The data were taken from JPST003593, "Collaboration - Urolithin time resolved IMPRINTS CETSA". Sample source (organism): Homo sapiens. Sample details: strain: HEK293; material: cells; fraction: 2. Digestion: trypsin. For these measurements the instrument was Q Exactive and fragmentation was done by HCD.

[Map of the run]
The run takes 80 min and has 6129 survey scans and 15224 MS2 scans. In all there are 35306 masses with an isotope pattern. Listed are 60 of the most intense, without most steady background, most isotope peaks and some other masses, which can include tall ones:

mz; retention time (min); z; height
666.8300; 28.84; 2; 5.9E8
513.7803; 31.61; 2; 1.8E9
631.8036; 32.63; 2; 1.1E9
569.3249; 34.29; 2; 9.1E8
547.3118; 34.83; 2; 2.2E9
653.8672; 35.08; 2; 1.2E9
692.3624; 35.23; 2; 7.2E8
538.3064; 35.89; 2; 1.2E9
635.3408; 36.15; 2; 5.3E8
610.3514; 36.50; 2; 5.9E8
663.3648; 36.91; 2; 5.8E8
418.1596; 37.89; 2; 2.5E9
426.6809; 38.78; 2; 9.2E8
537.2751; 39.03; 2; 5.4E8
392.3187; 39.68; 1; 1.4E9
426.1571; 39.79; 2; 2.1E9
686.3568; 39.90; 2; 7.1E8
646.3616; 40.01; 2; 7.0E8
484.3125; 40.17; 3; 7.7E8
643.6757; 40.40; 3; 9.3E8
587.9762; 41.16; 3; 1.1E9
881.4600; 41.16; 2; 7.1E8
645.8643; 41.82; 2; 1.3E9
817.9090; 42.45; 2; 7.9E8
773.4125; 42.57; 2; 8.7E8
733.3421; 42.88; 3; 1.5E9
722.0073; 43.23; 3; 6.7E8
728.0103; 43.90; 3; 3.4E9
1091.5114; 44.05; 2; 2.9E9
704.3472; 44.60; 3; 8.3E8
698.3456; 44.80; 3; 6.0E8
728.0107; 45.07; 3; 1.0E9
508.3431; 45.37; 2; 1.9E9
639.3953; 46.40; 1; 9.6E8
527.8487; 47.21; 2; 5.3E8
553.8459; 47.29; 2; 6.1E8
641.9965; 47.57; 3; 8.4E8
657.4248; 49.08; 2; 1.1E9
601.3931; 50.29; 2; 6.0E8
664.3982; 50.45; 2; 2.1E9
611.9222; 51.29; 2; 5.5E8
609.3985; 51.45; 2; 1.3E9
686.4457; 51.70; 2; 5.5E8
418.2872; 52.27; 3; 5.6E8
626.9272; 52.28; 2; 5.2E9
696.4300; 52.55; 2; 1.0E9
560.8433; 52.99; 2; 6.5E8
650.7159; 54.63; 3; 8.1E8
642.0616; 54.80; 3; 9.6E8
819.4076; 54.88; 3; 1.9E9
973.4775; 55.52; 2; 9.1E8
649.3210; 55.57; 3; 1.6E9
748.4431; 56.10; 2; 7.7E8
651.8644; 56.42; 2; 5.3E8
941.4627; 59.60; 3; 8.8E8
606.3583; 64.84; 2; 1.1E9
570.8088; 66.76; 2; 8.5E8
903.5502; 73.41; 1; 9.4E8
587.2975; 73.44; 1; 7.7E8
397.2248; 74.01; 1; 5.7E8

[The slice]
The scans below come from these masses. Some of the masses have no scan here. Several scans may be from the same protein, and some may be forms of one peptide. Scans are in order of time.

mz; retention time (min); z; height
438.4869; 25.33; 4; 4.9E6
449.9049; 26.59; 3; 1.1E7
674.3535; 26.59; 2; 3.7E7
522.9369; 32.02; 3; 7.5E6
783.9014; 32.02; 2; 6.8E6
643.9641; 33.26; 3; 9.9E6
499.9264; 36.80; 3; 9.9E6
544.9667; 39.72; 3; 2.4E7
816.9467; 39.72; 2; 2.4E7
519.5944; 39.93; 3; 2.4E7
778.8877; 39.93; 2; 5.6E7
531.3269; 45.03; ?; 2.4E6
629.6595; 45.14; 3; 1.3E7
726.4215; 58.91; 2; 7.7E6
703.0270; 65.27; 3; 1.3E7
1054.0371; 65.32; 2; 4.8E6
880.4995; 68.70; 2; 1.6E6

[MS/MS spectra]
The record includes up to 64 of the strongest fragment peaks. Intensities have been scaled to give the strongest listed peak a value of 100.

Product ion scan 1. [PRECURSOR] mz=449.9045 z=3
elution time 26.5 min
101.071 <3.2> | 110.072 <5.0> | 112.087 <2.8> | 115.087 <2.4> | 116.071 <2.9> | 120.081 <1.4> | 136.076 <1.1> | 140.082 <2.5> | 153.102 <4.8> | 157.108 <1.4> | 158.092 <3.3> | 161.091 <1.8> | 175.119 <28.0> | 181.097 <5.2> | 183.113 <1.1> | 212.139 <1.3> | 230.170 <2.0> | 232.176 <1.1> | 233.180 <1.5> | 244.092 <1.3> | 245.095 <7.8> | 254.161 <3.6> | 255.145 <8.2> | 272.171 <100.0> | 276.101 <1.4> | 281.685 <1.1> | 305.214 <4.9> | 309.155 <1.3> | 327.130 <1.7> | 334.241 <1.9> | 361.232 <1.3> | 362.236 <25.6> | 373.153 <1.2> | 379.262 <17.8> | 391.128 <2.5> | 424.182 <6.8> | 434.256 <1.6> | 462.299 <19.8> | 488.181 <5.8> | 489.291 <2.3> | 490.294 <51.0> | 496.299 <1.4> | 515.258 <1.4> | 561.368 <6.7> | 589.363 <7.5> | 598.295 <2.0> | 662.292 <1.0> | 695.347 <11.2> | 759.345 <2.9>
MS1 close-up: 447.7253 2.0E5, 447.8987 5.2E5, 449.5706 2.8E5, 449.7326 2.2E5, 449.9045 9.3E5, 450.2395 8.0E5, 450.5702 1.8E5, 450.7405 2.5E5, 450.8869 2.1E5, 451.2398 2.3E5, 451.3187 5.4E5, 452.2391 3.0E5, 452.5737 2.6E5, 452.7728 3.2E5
Explained peaks:
101.071 Imm-Q
112.087 Imm-R-NH3
157.108 y1-H2O
158.092 y1-NH3
175.119 y1
244.092 QD internal
245.095 PM(ox) internal
254.161 y2-H2O
255.145 y2-NH3
272.171 y2
276.101 M(ox)Q internal
305.214 whole tag
334.241 a1
362.236 b1
373.153 PM(ox)Q internal
391.128 M(ox)QD internal
462.299 a2
488.181 PM(ox)QD internal
490.294 b2
515.258 y4
561.368 a3
589.363 b3
598.295 y5-CH4SO
662.292 y5
695.347 y6-CH4SO
759.345 y6
Top hit: (tmtpro)-GQVPM(ox)QDPR [0.99]

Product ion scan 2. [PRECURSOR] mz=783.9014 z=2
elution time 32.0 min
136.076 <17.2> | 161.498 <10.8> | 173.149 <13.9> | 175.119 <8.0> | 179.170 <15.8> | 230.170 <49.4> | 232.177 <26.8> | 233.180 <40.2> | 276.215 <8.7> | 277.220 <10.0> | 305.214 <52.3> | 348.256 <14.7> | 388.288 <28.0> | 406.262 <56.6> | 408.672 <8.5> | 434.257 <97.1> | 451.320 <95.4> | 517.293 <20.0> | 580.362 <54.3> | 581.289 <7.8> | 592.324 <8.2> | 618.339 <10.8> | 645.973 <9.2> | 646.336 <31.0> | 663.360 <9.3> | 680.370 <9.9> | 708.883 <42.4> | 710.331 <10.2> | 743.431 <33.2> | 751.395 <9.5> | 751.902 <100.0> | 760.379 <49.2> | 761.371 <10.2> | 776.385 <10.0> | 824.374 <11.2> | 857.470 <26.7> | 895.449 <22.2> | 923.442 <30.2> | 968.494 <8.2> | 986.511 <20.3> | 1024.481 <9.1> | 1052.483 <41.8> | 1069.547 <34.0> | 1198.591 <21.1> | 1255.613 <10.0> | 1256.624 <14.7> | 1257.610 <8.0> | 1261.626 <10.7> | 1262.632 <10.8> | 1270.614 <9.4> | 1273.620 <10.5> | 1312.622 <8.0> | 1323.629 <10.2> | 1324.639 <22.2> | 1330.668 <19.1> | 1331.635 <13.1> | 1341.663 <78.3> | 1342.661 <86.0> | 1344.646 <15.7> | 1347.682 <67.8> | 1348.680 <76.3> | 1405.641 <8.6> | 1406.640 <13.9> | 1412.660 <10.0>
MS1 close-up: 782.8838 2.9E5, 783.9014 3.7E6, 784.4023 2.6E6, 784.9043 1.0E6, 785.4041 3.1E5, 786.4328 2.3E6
Explained peaks:
136.076 Imm-Y
305.214 whole tag
406.262 a1
434.257 b1
451.320 y1
517.293 b2-CH4SO
580.362 y2
581.289 b2
646.336 b3-CH4SO
710.331 b3
743.431 y3
751.902 prec-CH4SO^2+
760.379 b4-CH4SO
824.374 b4
857.470 y4
923.442 b5-CH4SO
968.494 y5-H2O
986.511 y5
1052.483 b6-CH4SO
1069.547 y6-CH4SO
Top hit: (tmtpro)-EM(ox)ENYEK(tmtpro) [0.99]

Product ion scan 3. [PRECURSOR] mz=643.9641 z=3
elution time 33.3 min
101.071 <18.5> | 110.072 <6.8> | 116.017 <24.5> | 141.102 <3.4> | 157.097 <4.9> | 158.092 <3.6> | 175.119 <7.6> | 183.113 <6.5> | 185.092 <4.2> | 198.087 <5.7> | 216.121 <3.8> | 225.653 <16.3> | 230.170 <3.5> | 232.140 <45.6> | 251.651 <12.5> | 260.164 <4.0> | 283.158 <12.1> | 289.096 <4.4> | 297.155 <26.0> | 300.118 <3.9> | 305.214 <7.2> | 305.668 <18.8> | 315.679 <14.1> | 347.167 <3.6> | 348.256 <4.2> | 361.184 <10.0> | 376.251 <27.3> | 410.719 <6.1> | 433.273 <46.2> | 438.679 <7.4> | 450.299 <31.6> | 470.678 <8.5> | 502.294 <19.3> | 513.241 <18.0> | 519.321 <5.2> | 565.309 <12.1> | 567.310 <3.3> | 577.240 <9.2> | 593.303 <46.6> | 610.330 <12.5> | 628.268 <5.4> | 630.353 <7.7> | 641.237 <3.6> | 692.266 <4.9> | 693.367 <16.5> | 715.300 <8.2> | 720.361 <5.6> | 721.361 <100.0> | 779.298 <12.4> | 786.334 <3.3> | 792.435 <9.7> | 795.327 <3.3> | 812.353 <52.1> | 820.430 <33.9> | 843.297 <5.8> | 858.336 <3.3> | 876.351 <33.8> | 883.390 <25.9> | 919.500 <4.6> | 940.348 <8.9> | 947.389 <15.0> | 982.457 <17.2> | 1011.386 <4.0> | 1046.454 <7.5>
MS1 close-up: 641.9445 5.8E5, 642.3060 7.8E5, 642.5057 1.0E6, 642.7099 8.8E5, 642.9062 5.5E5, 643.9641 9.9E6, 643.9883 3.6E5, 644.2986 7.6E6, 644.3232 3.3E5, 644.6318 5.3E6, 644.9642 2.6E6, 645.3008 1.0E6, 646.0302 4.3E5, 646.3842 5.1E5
Explained peaks:
101.071 Imm-Q
158.092 y1-NH3
175.119 y1
232.140 y2
300.118 PSD internal
305.214 whole tag
347.167 y3
348.256 a1
376.251 b1
433.273 b2
438.679 y8-CH4SO^2+
470.678 y8^2+
565.309 a3
577.240 y5-CH4SO
593.303 b3
641.237 y5
692.266 y6-CH4SO
693.367 a4
721.361 b4
779.298 y7-CH4SO
792.435 a5
820.430 b5
843.297 y7
876.351 y8-CH4SO
919.500 b6
940.348 y8
947.389 y9-CH4SO
1011.386 y9
1046.454 y10-CH4SO
Top hit: (tmtpro)-AGC(cam)QVVAPSDM(ox)M(ox)DGR [0.99]

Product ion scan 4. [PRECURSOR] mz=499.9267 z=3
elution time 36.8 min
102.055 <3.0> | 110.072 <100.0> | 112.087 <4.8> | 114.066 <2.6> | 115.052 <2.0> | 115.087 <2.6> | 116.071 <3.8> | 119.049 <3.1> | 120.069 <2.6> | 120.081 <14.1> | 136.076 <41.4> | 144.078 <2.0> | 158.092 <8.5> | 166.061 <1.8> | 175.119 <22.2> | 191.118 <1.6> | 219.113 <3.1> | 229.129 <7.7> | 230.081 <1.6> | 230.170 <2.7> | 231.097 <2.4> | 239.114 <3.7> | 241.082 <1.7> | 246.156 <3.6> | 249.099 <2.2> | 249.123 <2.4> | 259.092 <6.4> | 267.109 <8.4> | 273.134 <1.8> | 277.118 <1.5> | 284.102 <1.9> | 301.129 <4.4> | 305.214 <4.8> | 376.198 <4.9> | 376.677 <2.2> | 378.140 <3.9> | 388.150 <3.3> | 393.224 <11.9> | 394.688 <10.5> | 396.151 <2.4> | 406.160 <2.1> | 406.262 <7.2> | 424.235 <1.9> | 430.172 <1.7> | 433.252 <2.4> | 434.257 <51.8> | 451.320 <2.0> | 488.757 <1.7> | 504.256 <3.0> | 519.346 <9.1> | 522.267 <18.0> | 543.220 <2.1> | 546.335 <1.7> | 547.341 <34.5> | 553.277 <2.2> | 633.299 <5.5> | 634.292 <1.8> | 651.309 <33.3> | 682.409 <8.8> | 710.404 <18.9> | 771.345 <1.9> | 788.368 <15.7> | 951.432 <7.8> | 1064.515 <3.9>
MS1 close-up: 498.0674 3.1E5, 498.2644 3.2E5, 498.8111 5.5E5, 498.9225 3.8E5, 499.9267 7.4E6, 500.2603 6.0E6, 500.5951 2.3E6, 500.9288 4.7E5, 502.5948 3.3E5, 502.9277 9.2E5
Explained peaks:
102.055 Imm-E
110.072 Imm-H
112.087 Imm-R-NH3
120.081 Imm-F
136.076 Imm-Y
158.092 y1-NH3
175.119 y1
191.118 FA-CO internal
219.113 FA internal
229.129 y2-NH3
231.097 EE-CO internal
239.114 HE-CO internal
241.082 EE-H2O internal
246.156 y2
249.099 HE-H2O internal
249.123 EF-CO internal
259.092 EE internal
267.109 HE internal
273.134 YH-CO internal
277.118 EF internal
301.129 YH internal
305.214 whole tag
376.198 y3-NH3
378.140 HEE-H2O internal
388.150 EEF-H2O internal
393.224 y3
394.688 y6^2+
396.151 HEE internal
406.160 EEF internal
406.262 a1
424.235 b4^2+
430.172 YHE internal
434.257 b1
488.757 b5^2+
504.256 y4-H2O
519.346 a2
522.267 y4
543.220 HEEF internal
547.341 b2
553.277 b6^2+
633.299 y5-H2O
651.309 y5
682.409 a3
710.404 b3
771.345 y6-NH3
788.368 y6
951.432 y7
1064.515 y8
Top hit: (tmtpro)-ELYHEEFAR [0.99]

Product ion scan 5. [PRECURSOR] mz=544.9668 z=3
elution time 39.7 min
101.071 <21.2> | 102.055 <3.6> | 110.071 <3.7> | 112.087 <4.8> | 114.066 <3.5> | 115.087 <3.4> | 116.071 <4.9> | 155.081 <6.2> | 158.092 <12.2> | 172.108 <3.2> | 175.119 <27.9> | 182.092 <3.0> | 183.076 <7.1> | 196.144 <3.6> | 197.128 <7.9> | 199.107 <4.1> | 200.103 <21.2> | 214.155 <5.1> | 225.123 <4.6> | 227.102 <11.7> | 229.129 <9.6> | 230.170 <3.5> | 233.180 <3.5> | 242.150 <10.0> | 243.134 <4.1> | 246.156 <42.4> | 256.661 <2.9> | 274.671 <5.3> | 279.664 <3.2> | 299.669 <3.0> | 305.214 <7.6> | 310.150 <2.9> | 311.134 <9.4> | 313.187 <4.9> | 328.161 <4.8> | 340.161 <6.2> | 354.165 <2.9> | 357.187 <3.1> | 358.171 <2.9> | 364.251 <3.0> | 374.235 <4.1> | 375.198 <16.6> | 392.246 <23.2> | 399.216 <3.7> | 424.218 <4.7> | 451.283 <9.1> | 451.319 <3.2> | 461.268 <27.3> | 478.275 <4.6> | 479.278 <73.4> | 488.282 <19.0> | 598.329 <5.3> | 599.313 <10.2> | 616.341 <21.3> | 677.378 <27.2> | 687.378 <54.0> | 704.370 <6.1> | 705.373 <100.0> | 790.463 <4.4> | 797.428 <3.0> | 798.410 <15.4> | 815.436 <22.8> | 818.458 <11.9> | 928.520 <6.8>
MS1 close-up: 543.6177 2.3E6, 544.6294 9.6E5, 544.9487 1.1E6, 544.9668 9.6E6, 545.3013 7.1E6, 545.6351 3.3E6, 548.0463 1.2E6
Explained peaks:
101.071 Imm-Q
102.055 Imm-E
112.087 Imm-R-NH3
158.092 y1-NH3
172.108 QA-CO internal
175.119 y1
199.107 PE-CO internal
200.103 QA internal
214.155 LQ-CO internal
225.123 EL-H2O internal
227.102 PE internal
229.129 y2-NH3
242.150 LQ internal
243.134 EL internal
246.156 y2
299.669 y5-H2O^2+
305.214 whole tag
313.187 LQA internal
328.161 QAQ internal
357.187 y3-H2O
358.171 y3-NH3
364.251 a1
375.198 y3
392.246 b1
399.216 y7-H2O^2+
451.283 a2
461.268 b2-H2O
479.278 b2
488.282 y4
598.329 y5-H2O
599.313 y5-NH3
616.341 y5
677.378 a4
687.378 y6
705.373 b4
790.463 a5
797.428 y7-H2O
798.410 y7-NH3
815.436 y7
818.458 b5
928.520 y8
Top hit: (tmtpro)-SSPELQAQIEAR [0.99]

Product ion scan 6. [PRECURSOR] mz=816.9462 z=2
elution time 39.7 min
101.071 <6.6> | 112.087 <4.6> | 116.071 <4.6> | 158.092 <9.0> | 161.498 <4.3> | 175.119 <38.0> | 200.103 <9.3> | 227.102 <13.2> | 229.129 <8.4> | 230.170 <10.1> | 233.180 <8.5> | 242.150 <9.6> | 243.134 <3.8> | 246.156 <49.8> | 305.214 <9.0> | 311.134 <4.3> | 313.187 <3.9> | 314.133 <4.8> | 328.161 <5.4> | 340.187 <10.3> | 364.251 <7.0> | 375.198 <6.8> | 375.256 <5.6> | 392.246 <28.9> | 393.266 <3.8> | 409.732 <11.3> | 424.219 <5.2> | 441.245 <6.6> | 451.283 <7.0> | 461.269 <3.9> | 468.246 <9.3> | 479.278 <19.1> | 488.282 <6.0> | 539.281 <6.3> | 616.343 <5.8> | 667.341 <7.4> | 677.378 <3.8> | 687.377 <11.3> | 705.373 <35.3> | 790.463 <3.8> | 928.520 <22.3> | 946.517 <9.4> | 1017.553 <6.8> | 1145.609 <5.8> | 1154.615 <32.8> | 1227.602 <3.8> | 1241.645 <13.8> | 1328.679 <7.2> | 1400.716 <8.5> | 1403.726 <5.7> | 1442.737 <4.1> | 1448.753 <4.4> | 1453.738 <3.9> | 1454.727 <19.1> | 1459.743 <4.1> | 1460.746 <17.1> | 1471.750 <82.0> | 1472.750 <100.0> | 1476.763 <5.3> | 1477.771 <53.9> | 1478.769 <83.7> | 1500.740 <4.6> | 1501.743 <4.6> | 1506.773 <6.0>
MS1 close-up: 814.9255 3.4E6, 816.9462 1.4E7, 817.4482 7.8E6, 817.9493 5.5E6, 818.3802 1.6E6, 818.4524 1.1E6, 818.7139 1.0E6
The same neutral mass as scan 5, in a different charge state and at about the same time. Shared peaks include that scan's b4, y1, y2, y3, y4, y5, y6 and y8.
Explained peaks:
101.071 Imm-Q
112.087 Imm-R-NH3
158.092 y1-NH3
175.119 y1
229.129 y2-NH3
246.156 y2
305.214 whole tag
313.187 LQA internal
314.133 SPE internal
328.161 QAQ internal
340.187 PEL internal
364.251 a1
375.198 y3
392.246 b1
441.245 LQAQ internal
451.283 a2
461.269 b2-H2O
468.246 PELQ internal
479.278 b2
488.282 y4
539.281 PELQA internal
616.343 y5
667.341 PELQAQ internal
677.378 a4
687.377 y6
705.373 b4
928.520 y8
946.517 b6
1017.553 b7
1145.609 b8
1154.615 y10
1241.645 y11
Top hit: (tmtpro)-SSPELQAQIEAR [0.99]

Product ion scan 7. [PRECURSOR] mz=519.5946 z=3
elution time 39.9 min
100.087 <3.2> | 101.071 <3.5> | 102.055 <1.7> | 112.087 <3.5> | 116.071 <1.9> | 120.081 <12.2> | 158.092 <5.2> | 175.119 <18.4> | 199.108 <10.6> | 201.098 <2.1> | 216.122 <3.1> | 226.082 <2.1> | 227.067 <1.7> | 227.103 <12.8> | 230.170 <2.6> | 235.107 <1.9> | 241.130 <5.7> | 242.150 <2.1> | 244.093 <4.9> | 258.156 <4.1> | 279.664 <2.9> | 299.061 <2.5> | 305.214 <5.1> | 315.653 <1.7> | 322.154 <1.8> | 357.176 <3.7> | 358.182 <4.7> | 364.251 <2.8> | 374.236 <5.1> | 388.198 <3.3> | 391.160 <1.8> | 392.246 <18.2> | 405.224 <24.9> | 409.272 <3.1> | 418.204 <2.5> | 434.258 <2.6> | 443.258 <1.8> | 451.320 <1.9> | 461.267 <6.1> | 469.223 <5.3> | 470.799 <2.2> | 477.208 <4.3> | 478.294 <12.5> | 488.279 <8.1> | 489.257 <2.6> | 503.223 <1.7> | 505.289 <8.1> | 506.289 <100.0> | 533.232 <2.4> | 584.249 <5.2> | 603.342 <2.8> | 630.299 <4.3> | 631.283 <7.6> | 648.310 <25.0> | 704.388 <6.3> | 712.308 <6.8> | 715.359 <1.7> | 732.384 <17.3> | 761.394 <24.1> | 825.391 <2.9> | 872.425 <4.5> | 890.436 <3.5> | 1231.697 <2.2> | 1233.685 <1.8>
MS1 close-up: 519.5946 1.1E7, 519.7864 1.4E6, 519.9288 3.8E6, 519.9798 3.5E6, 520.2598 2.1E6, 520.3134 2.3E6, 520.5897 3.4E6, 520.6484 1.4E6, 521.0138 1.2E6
Explained peaks:
101.071 Imm-Q
102.055 Imm-E
112.087 Imm-R-NH3
120.081 Imm-F
158.092 y1-NH3
175.119 y1
199.108 PE-CO internal
227.103 PE internal
242.150 IQ internal
244.093 QD internal
258.156 y2-CH4SO
305.214 whole tag
322.154 y2
357.176 IQD internal
364.251 a1
391.160 QDF internal
392.246 b1
405.224 y3-CH4SO
469.223 y3
478.294 a2
488.279 b2-H2O
489.257 b2-NH3
506.289 b2
584.249 y4
603.342 b3
648.310 y5-CH4SO
704.388 a4
712.308 y5
715.359 b4-NH3
732.384 b4
761.394 y6-CH4SO
825.391 y6
890.436 y7-CH4SO
Top hit: (tmtpro)-SNPEIQDFM(ox)R [0.99]

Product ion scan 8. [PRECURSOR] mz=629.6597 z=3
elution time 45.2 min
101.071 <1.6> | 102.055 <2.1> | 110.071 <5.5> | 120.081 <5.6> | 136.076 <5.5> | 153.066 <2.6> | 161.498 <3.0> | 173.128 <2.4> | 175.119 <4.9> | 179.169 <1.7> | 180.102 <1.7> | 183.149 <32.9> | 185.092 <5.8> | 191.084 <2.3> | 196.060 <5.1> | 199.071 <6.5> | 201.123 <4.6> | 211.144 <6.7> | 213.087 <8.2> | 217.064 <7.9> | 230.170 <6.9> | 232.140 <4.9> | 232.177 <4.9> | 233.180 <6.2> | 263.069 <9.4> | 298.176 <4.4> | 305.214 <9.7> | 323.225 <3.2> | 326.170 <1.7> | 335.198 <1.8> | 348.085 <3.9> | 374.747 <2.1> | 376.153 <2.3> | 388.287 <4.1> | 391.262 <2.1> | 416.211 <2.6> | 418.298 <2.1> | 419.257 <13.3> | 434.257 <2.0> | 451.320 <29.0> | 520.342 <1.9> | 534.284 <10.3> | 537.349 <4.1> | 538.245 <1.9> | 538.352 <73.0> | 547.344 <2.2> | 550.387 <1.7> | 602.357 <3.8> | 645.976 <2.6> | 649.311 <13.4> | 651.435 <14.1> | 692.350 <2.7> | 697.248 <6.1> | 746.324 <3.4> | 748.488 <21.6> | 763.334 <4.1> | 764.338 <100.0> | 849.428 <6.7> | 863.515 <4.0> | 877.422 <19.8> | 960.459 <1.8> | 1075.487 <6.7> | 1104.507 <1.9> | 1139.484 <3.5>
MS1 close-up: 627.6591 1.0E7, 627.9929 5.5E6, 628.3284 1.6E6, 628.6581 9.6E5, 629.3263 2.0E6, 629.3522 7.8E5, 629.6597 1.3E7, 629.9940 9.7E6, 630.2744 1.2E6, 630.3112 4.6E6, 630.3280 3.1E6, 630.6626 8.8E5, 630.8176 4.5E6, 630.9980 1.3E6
Explained peaks:
173.128 IS-CO internal
183.149 PI-CO internal
185.092 DP-CO internal
201.123 IS internal
211.144 PI internal
213.087 DP internal
263.069 M(ox)D internal
298.176 PIS internal
305.214 whole tag
326.170 DPI internal
374.747 y4^2+
376.153 DIM(ox) internal
391.262 a1
419.257 b1
451.320 y1
520.342 y2-H2O
534.284 b2
538.352 y2
649.311 b3
651.435 y3
746.324 b4-H2O
748.488 y4
764.338 b4
849.428 a5
863.515 y5
877.422 b5
960.459 b6-CH4SO
1075.487 b7-CH4SO
1139.484 b7
Top hit: (tmtpro)-NDDDIM(ox)DPISK(tmtpro) [0.99]

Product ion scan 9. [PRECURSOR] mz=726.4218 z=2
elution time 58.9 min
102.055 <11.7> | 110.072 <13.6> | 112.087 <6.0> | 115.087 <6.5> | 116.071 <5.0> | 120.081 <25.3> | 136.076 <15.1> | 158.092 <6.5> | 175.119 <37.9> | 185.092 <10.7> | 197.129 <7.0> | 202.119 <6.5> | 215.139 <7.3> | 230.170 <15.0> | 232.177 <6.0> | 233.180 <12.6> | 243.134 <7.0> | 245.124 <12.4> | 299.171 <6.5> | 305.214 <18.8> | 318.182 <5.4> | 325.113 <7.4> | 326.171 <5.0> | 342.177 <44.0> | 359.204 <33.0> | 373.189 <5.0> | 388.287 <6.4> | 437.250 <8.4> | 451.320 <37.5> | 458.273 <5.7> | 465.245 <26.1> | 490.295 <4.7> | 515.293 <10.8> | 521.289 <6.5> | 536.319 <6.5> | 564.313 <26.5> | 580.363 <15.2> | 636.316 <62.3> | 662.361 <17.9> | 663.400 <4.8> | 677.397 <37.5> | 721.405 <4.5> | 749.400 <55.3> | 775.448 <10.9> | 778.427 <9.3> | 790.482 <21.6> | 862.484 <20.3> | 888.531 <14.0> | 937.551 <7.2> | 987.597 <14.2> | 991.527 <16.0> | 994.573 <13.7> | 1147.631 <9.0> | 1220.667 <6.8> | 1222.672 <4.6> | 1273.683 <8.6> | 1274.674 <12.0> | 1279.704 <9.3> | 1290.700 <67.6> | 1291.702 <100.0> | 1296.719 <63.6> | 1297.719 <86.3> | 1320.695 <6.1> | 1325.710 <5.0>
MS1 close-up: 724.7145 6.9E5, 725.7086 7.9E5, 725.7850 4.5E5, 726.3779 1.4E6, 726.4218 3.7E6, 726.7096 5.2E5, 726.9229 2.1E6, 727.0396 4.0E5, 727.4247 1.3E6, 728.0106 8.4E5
Explained peaks:
112.087 Imm-R-NH3
120.081 Imm-F
158.092 y1-NH3
175.119 y1
245.124 y2-NH3
305.214 whole tag
318.182 IFG internal
342.177 y3-NH3
359.204 y3
437.250 a1
458.273 y4
465.245 b1
515.293 y5
536.319 a2
564.313 b2
662.361 y6
677.397 b3
775.448 y7
790.482 b4
888.531 y8
937.551 b5
987.597 y9
994.573 b6
Top hit: (tmtpro)-C(cam)VLIFGVPSR [0.99]

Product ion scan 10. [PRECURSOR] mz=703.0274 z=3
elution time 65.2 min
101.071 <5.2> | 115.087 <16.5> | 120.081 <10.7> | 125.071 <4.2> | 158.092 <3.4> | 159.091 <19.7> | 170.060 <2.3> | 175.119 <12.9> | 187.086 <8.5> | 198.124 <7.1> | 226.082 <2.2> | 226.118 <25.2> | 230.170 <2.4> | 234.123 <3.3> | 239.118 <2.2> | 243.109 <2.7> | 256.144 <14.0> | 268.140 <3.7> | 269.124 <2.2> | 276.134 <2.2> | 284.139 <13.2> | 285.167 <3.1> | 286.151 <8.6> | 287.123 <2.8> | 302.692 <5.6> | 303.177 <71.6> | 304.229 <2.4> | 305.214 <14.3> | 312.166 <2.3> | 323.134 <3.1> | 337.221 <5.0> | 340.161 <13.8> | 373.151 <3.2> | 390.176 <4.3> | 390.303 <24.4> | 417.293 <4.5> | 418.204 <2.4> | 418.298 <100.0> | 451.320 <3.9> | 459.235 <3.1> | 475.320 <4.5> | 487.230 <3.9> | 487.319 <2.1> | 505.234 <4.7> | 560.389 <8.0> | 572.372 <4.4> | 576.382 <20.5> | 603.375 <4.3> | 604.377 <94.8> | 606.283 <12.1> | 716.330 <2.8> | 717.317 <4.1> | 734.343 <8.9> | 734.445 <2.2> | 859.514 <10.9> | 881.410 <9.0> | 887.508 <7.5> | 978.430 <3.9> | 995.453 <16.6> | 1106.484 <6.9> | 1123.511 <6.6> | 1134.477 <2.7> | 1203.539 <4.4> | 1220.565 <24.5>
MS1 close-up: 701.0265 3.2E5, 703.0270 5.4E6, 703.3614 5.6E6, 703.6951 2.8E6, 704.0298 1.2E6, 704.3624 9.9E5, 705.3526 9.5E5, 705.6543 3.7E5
Explained peaks:
101.071 Imm-Q
120.081 Imm-F
158.092 y1-NH3
159.091 Imm-W
175.119 y1
198.124 PQ-CO internal
226.118 PQ internal
243.109 QN internal
256.144 WP-CO internal
276.134 FQ internal
284.139 WP internal
285.167 y2-H2O
286.151 y2-NH3
303.177 y2
305.214 whole tag
340.161 PQN internal
390.176 QNF internal
390.303 a1
418.204 y3
418.298 b1
487.230 y4-H2O
505.234 y4
576.382 a2
604.377 b2
606.283 y5
716.330 y6-H2O
717.317 y6-NH3
734.343 y6
859.514 a4
881.410 y7
887.508 b4
978.430 y8-NH3
995.453 y8
1106.484 y9-NH3
1123.511 y9
1203.539 y10-NH3
1220.565 y10
Top hit: (tmtpro)-LWPWPQNFQTSDQR [0.99]

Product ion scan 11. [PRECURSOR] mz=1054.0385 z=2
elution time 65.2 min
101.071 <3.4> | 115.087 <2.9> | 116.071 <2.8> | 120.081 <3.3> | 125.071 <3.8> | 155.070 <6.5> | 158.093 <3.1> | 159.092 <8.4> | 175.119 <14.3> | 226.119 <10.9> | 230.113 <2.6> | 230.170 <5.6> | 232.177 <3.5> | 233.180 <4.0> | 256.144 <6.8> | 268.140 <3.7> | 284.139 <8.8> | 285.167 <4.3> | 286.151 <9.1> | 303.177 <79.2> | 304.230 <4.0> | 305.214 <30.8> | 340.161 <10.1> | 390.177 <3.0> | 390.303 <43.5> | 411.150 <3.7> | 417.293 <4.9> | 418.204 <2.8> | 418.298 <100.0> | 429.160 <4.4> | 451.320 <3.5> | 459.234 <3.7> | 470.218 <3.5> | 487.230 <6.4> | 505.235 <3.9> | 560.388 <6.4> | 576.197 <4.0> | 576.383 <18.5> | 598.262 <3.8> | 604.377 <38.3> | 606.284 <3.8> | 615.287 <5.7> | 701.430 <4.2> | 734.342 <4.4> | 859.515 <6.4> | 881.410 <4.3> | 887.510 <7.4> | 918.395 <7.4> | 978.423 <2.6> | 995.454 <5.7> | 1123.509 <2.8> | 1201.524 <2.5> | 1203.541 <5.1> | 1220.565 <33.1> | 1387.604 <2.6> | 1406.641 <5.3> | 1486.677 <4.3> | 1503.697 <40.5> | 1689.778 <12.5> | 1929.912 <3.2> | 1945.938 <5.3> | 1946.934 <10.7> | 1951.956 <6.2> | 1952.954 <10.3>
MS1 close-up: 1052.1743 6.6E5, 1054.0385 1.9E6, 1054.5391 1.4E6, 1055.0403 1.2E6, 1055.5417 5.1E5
The same neutral mass as scan 10, in a different charge state and at about the same time. The peaks in common include that scan's y3, y4, y5, y6, y7, y8, y9 and y10.
Explained peaks:
101.071 Imm-Q
120.081 Imm-F
158.093 y1-NH3
159.092 Imm-W
175.119 y1
226.119 PQ internal
230.113 QT internal
256.144 WP-CO internal
284.139 WP internal
285.167 y2-H2O
286.151 y2-NH3
303.177 y2
305.214 whole tag
340.161 PQN internal
390.177 QNF internal
390.303 a1
418.204 y3
418.298 b1
470.218 WPW internal
487.230 y4-H2O
505.235 y4
576.383 a2
604.377 b2
606.284 y5
615.287 PQNFQ internal
701.430 b3
734.342 y6
859.515 a4
881.410 y7
887.510 b4
978.423 y8-NH3
995.454 y8
1123.509 y9
1203.541 y10-NH3
1220.565 y10
1406.641 y11
1486.677 y12-NH3
1503.697 y12
1689.778 y13
Top hit: (tmtpro)-LWPWPQNFQTSDQR [0.99]

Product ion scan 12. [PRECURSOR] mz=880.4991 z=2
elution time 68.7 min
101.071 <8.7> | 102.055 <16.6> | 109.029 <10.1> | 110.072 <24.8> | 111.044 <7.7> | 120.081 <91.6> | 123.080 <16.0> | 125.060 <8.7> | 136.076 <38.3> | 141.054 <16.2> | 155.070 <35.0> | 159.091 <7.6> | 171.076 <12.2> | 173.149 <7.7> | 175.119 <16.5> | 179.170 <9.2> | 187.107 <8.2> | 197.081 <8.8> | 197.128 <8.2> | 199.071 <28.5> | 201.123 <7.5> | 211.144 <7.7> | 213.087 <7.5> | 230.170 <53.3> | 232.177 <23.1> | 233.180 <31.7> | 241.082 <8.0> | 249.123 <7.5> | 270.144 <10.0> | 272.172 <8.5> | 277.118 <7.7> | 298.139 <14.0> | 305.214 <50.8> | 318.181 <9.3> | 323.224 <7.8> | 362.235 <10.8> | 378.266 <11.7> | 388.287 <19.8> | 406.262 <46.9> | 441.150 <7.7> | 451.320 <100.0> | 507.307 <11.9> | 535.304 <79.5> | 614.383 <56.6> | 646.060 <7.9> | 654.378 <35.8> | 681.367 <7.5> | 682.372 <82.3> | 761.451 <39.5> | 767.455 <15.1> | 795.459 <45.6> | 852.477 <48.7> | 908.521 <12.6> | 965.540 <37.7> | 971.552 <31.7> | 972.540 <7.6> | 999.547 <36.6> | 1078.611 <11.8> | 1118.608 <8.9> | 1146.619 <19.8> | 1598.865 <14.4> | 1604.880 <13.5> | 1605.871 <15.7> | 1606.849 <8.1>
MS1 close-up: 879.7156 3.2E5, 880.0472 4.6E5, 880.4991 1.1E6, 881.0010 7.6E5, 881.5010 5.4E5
Explained peaks:
102.055 Imm-E
120.081 Imm-F
136.076 Imm-Y
249.123 EF-CO internal
277.118 EF internal
305.214 whole tag
318.181 FLG internal
378.266 a1
406.262 b1
451.320 y1
507.307 a2
535.304 b2
614.383 y2
654.378 a3
682.372 b3
761.451 y3
795.459 b4
852.477 b5
908.521 y4
965.540 y5
971.552 a6
999.547 b6
1146.619 b7
Top hit: (tmtpro)-TEFLGFFYK(tmtpro) [0.99]

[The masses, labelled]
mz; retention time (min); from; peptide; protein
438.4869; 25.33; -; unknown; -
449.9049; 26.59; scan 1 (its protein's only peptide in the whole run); (tmtpro)-GQVPM(ox)QDPR; CSTF2 (rests on one peptide)
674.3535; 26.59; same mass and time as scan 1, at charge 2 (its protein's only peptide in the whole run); (tmtpro)-GQVPM(ox)QDPR; CSTF2 (rests on one peptide)
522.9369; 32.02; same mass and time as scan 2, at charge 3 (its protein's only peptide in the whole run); (tmtpro)-EM(ox)ENYEK(tmtpro); THOC7 (rests on one peptide)
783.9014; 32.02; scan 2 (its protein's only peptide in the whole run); (tmtpro)-EM(ox)ENYEK(tmtpro); THOC7 (rests on one peptide)
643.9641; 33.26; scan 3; (tmtpro)-AGC(cam)QVVAPSDM(ox)M(ox)DGR; ALAD
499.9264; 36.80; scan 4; (tmtpro)-ELYHEEFAR; SCIN
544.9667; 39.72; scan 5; (tmtpro)-SSPELQAQIEAR; PFAS
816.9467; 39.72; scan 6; (tmtpro)-SSPELQAQIEAR; PFAS
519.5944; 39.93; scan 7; (tmtpro)-SNPEIQDFM(ox)R; HEXA
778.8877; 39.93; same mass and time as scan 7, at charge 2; (tmtpro)-SNPEIQDFM(ox)R; HEXA
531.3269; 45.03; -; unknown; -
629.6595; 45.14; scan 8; (tmtpro)-NDDDIM(ox)DPISK(tmtpro); PPP4R3A
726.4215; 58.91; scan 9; (tmtpro)-C(cam)VLIFGVPSR; ALAD
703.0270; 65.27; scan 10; (tmtpro)-LWPWPQNFQTSDQR; HEXA
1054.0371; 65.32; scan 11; (tmtpro)-LWPWPQNFQTSDQR; HEXA
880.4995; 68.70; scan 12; (tmtpro)-TEFLGFFYK(tmtpro); PPP4R3A

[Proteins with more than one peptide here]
- Scans 3 and 9: 2 peptides of Delta-aminolevulinic acid dehydratase (ALAD, P13716). These scans cover residues 75-84 and 160-174 of its 330 residues.
- Scans 7, 10 and 11: 2 peptides of Beta-hexosaminidase subunit alpha (HEXA, P06865). These scans cover residues 23-36 and 331-340 of its 529 residues.
- Scans 8 and 12: 2 peptides of Serine/threonine-protein phosphatase 4 regulatory subunit 3A (PPP4R3A, Q6IN85). These scans cover residues 471-479 and 705-715 of its 833 residues.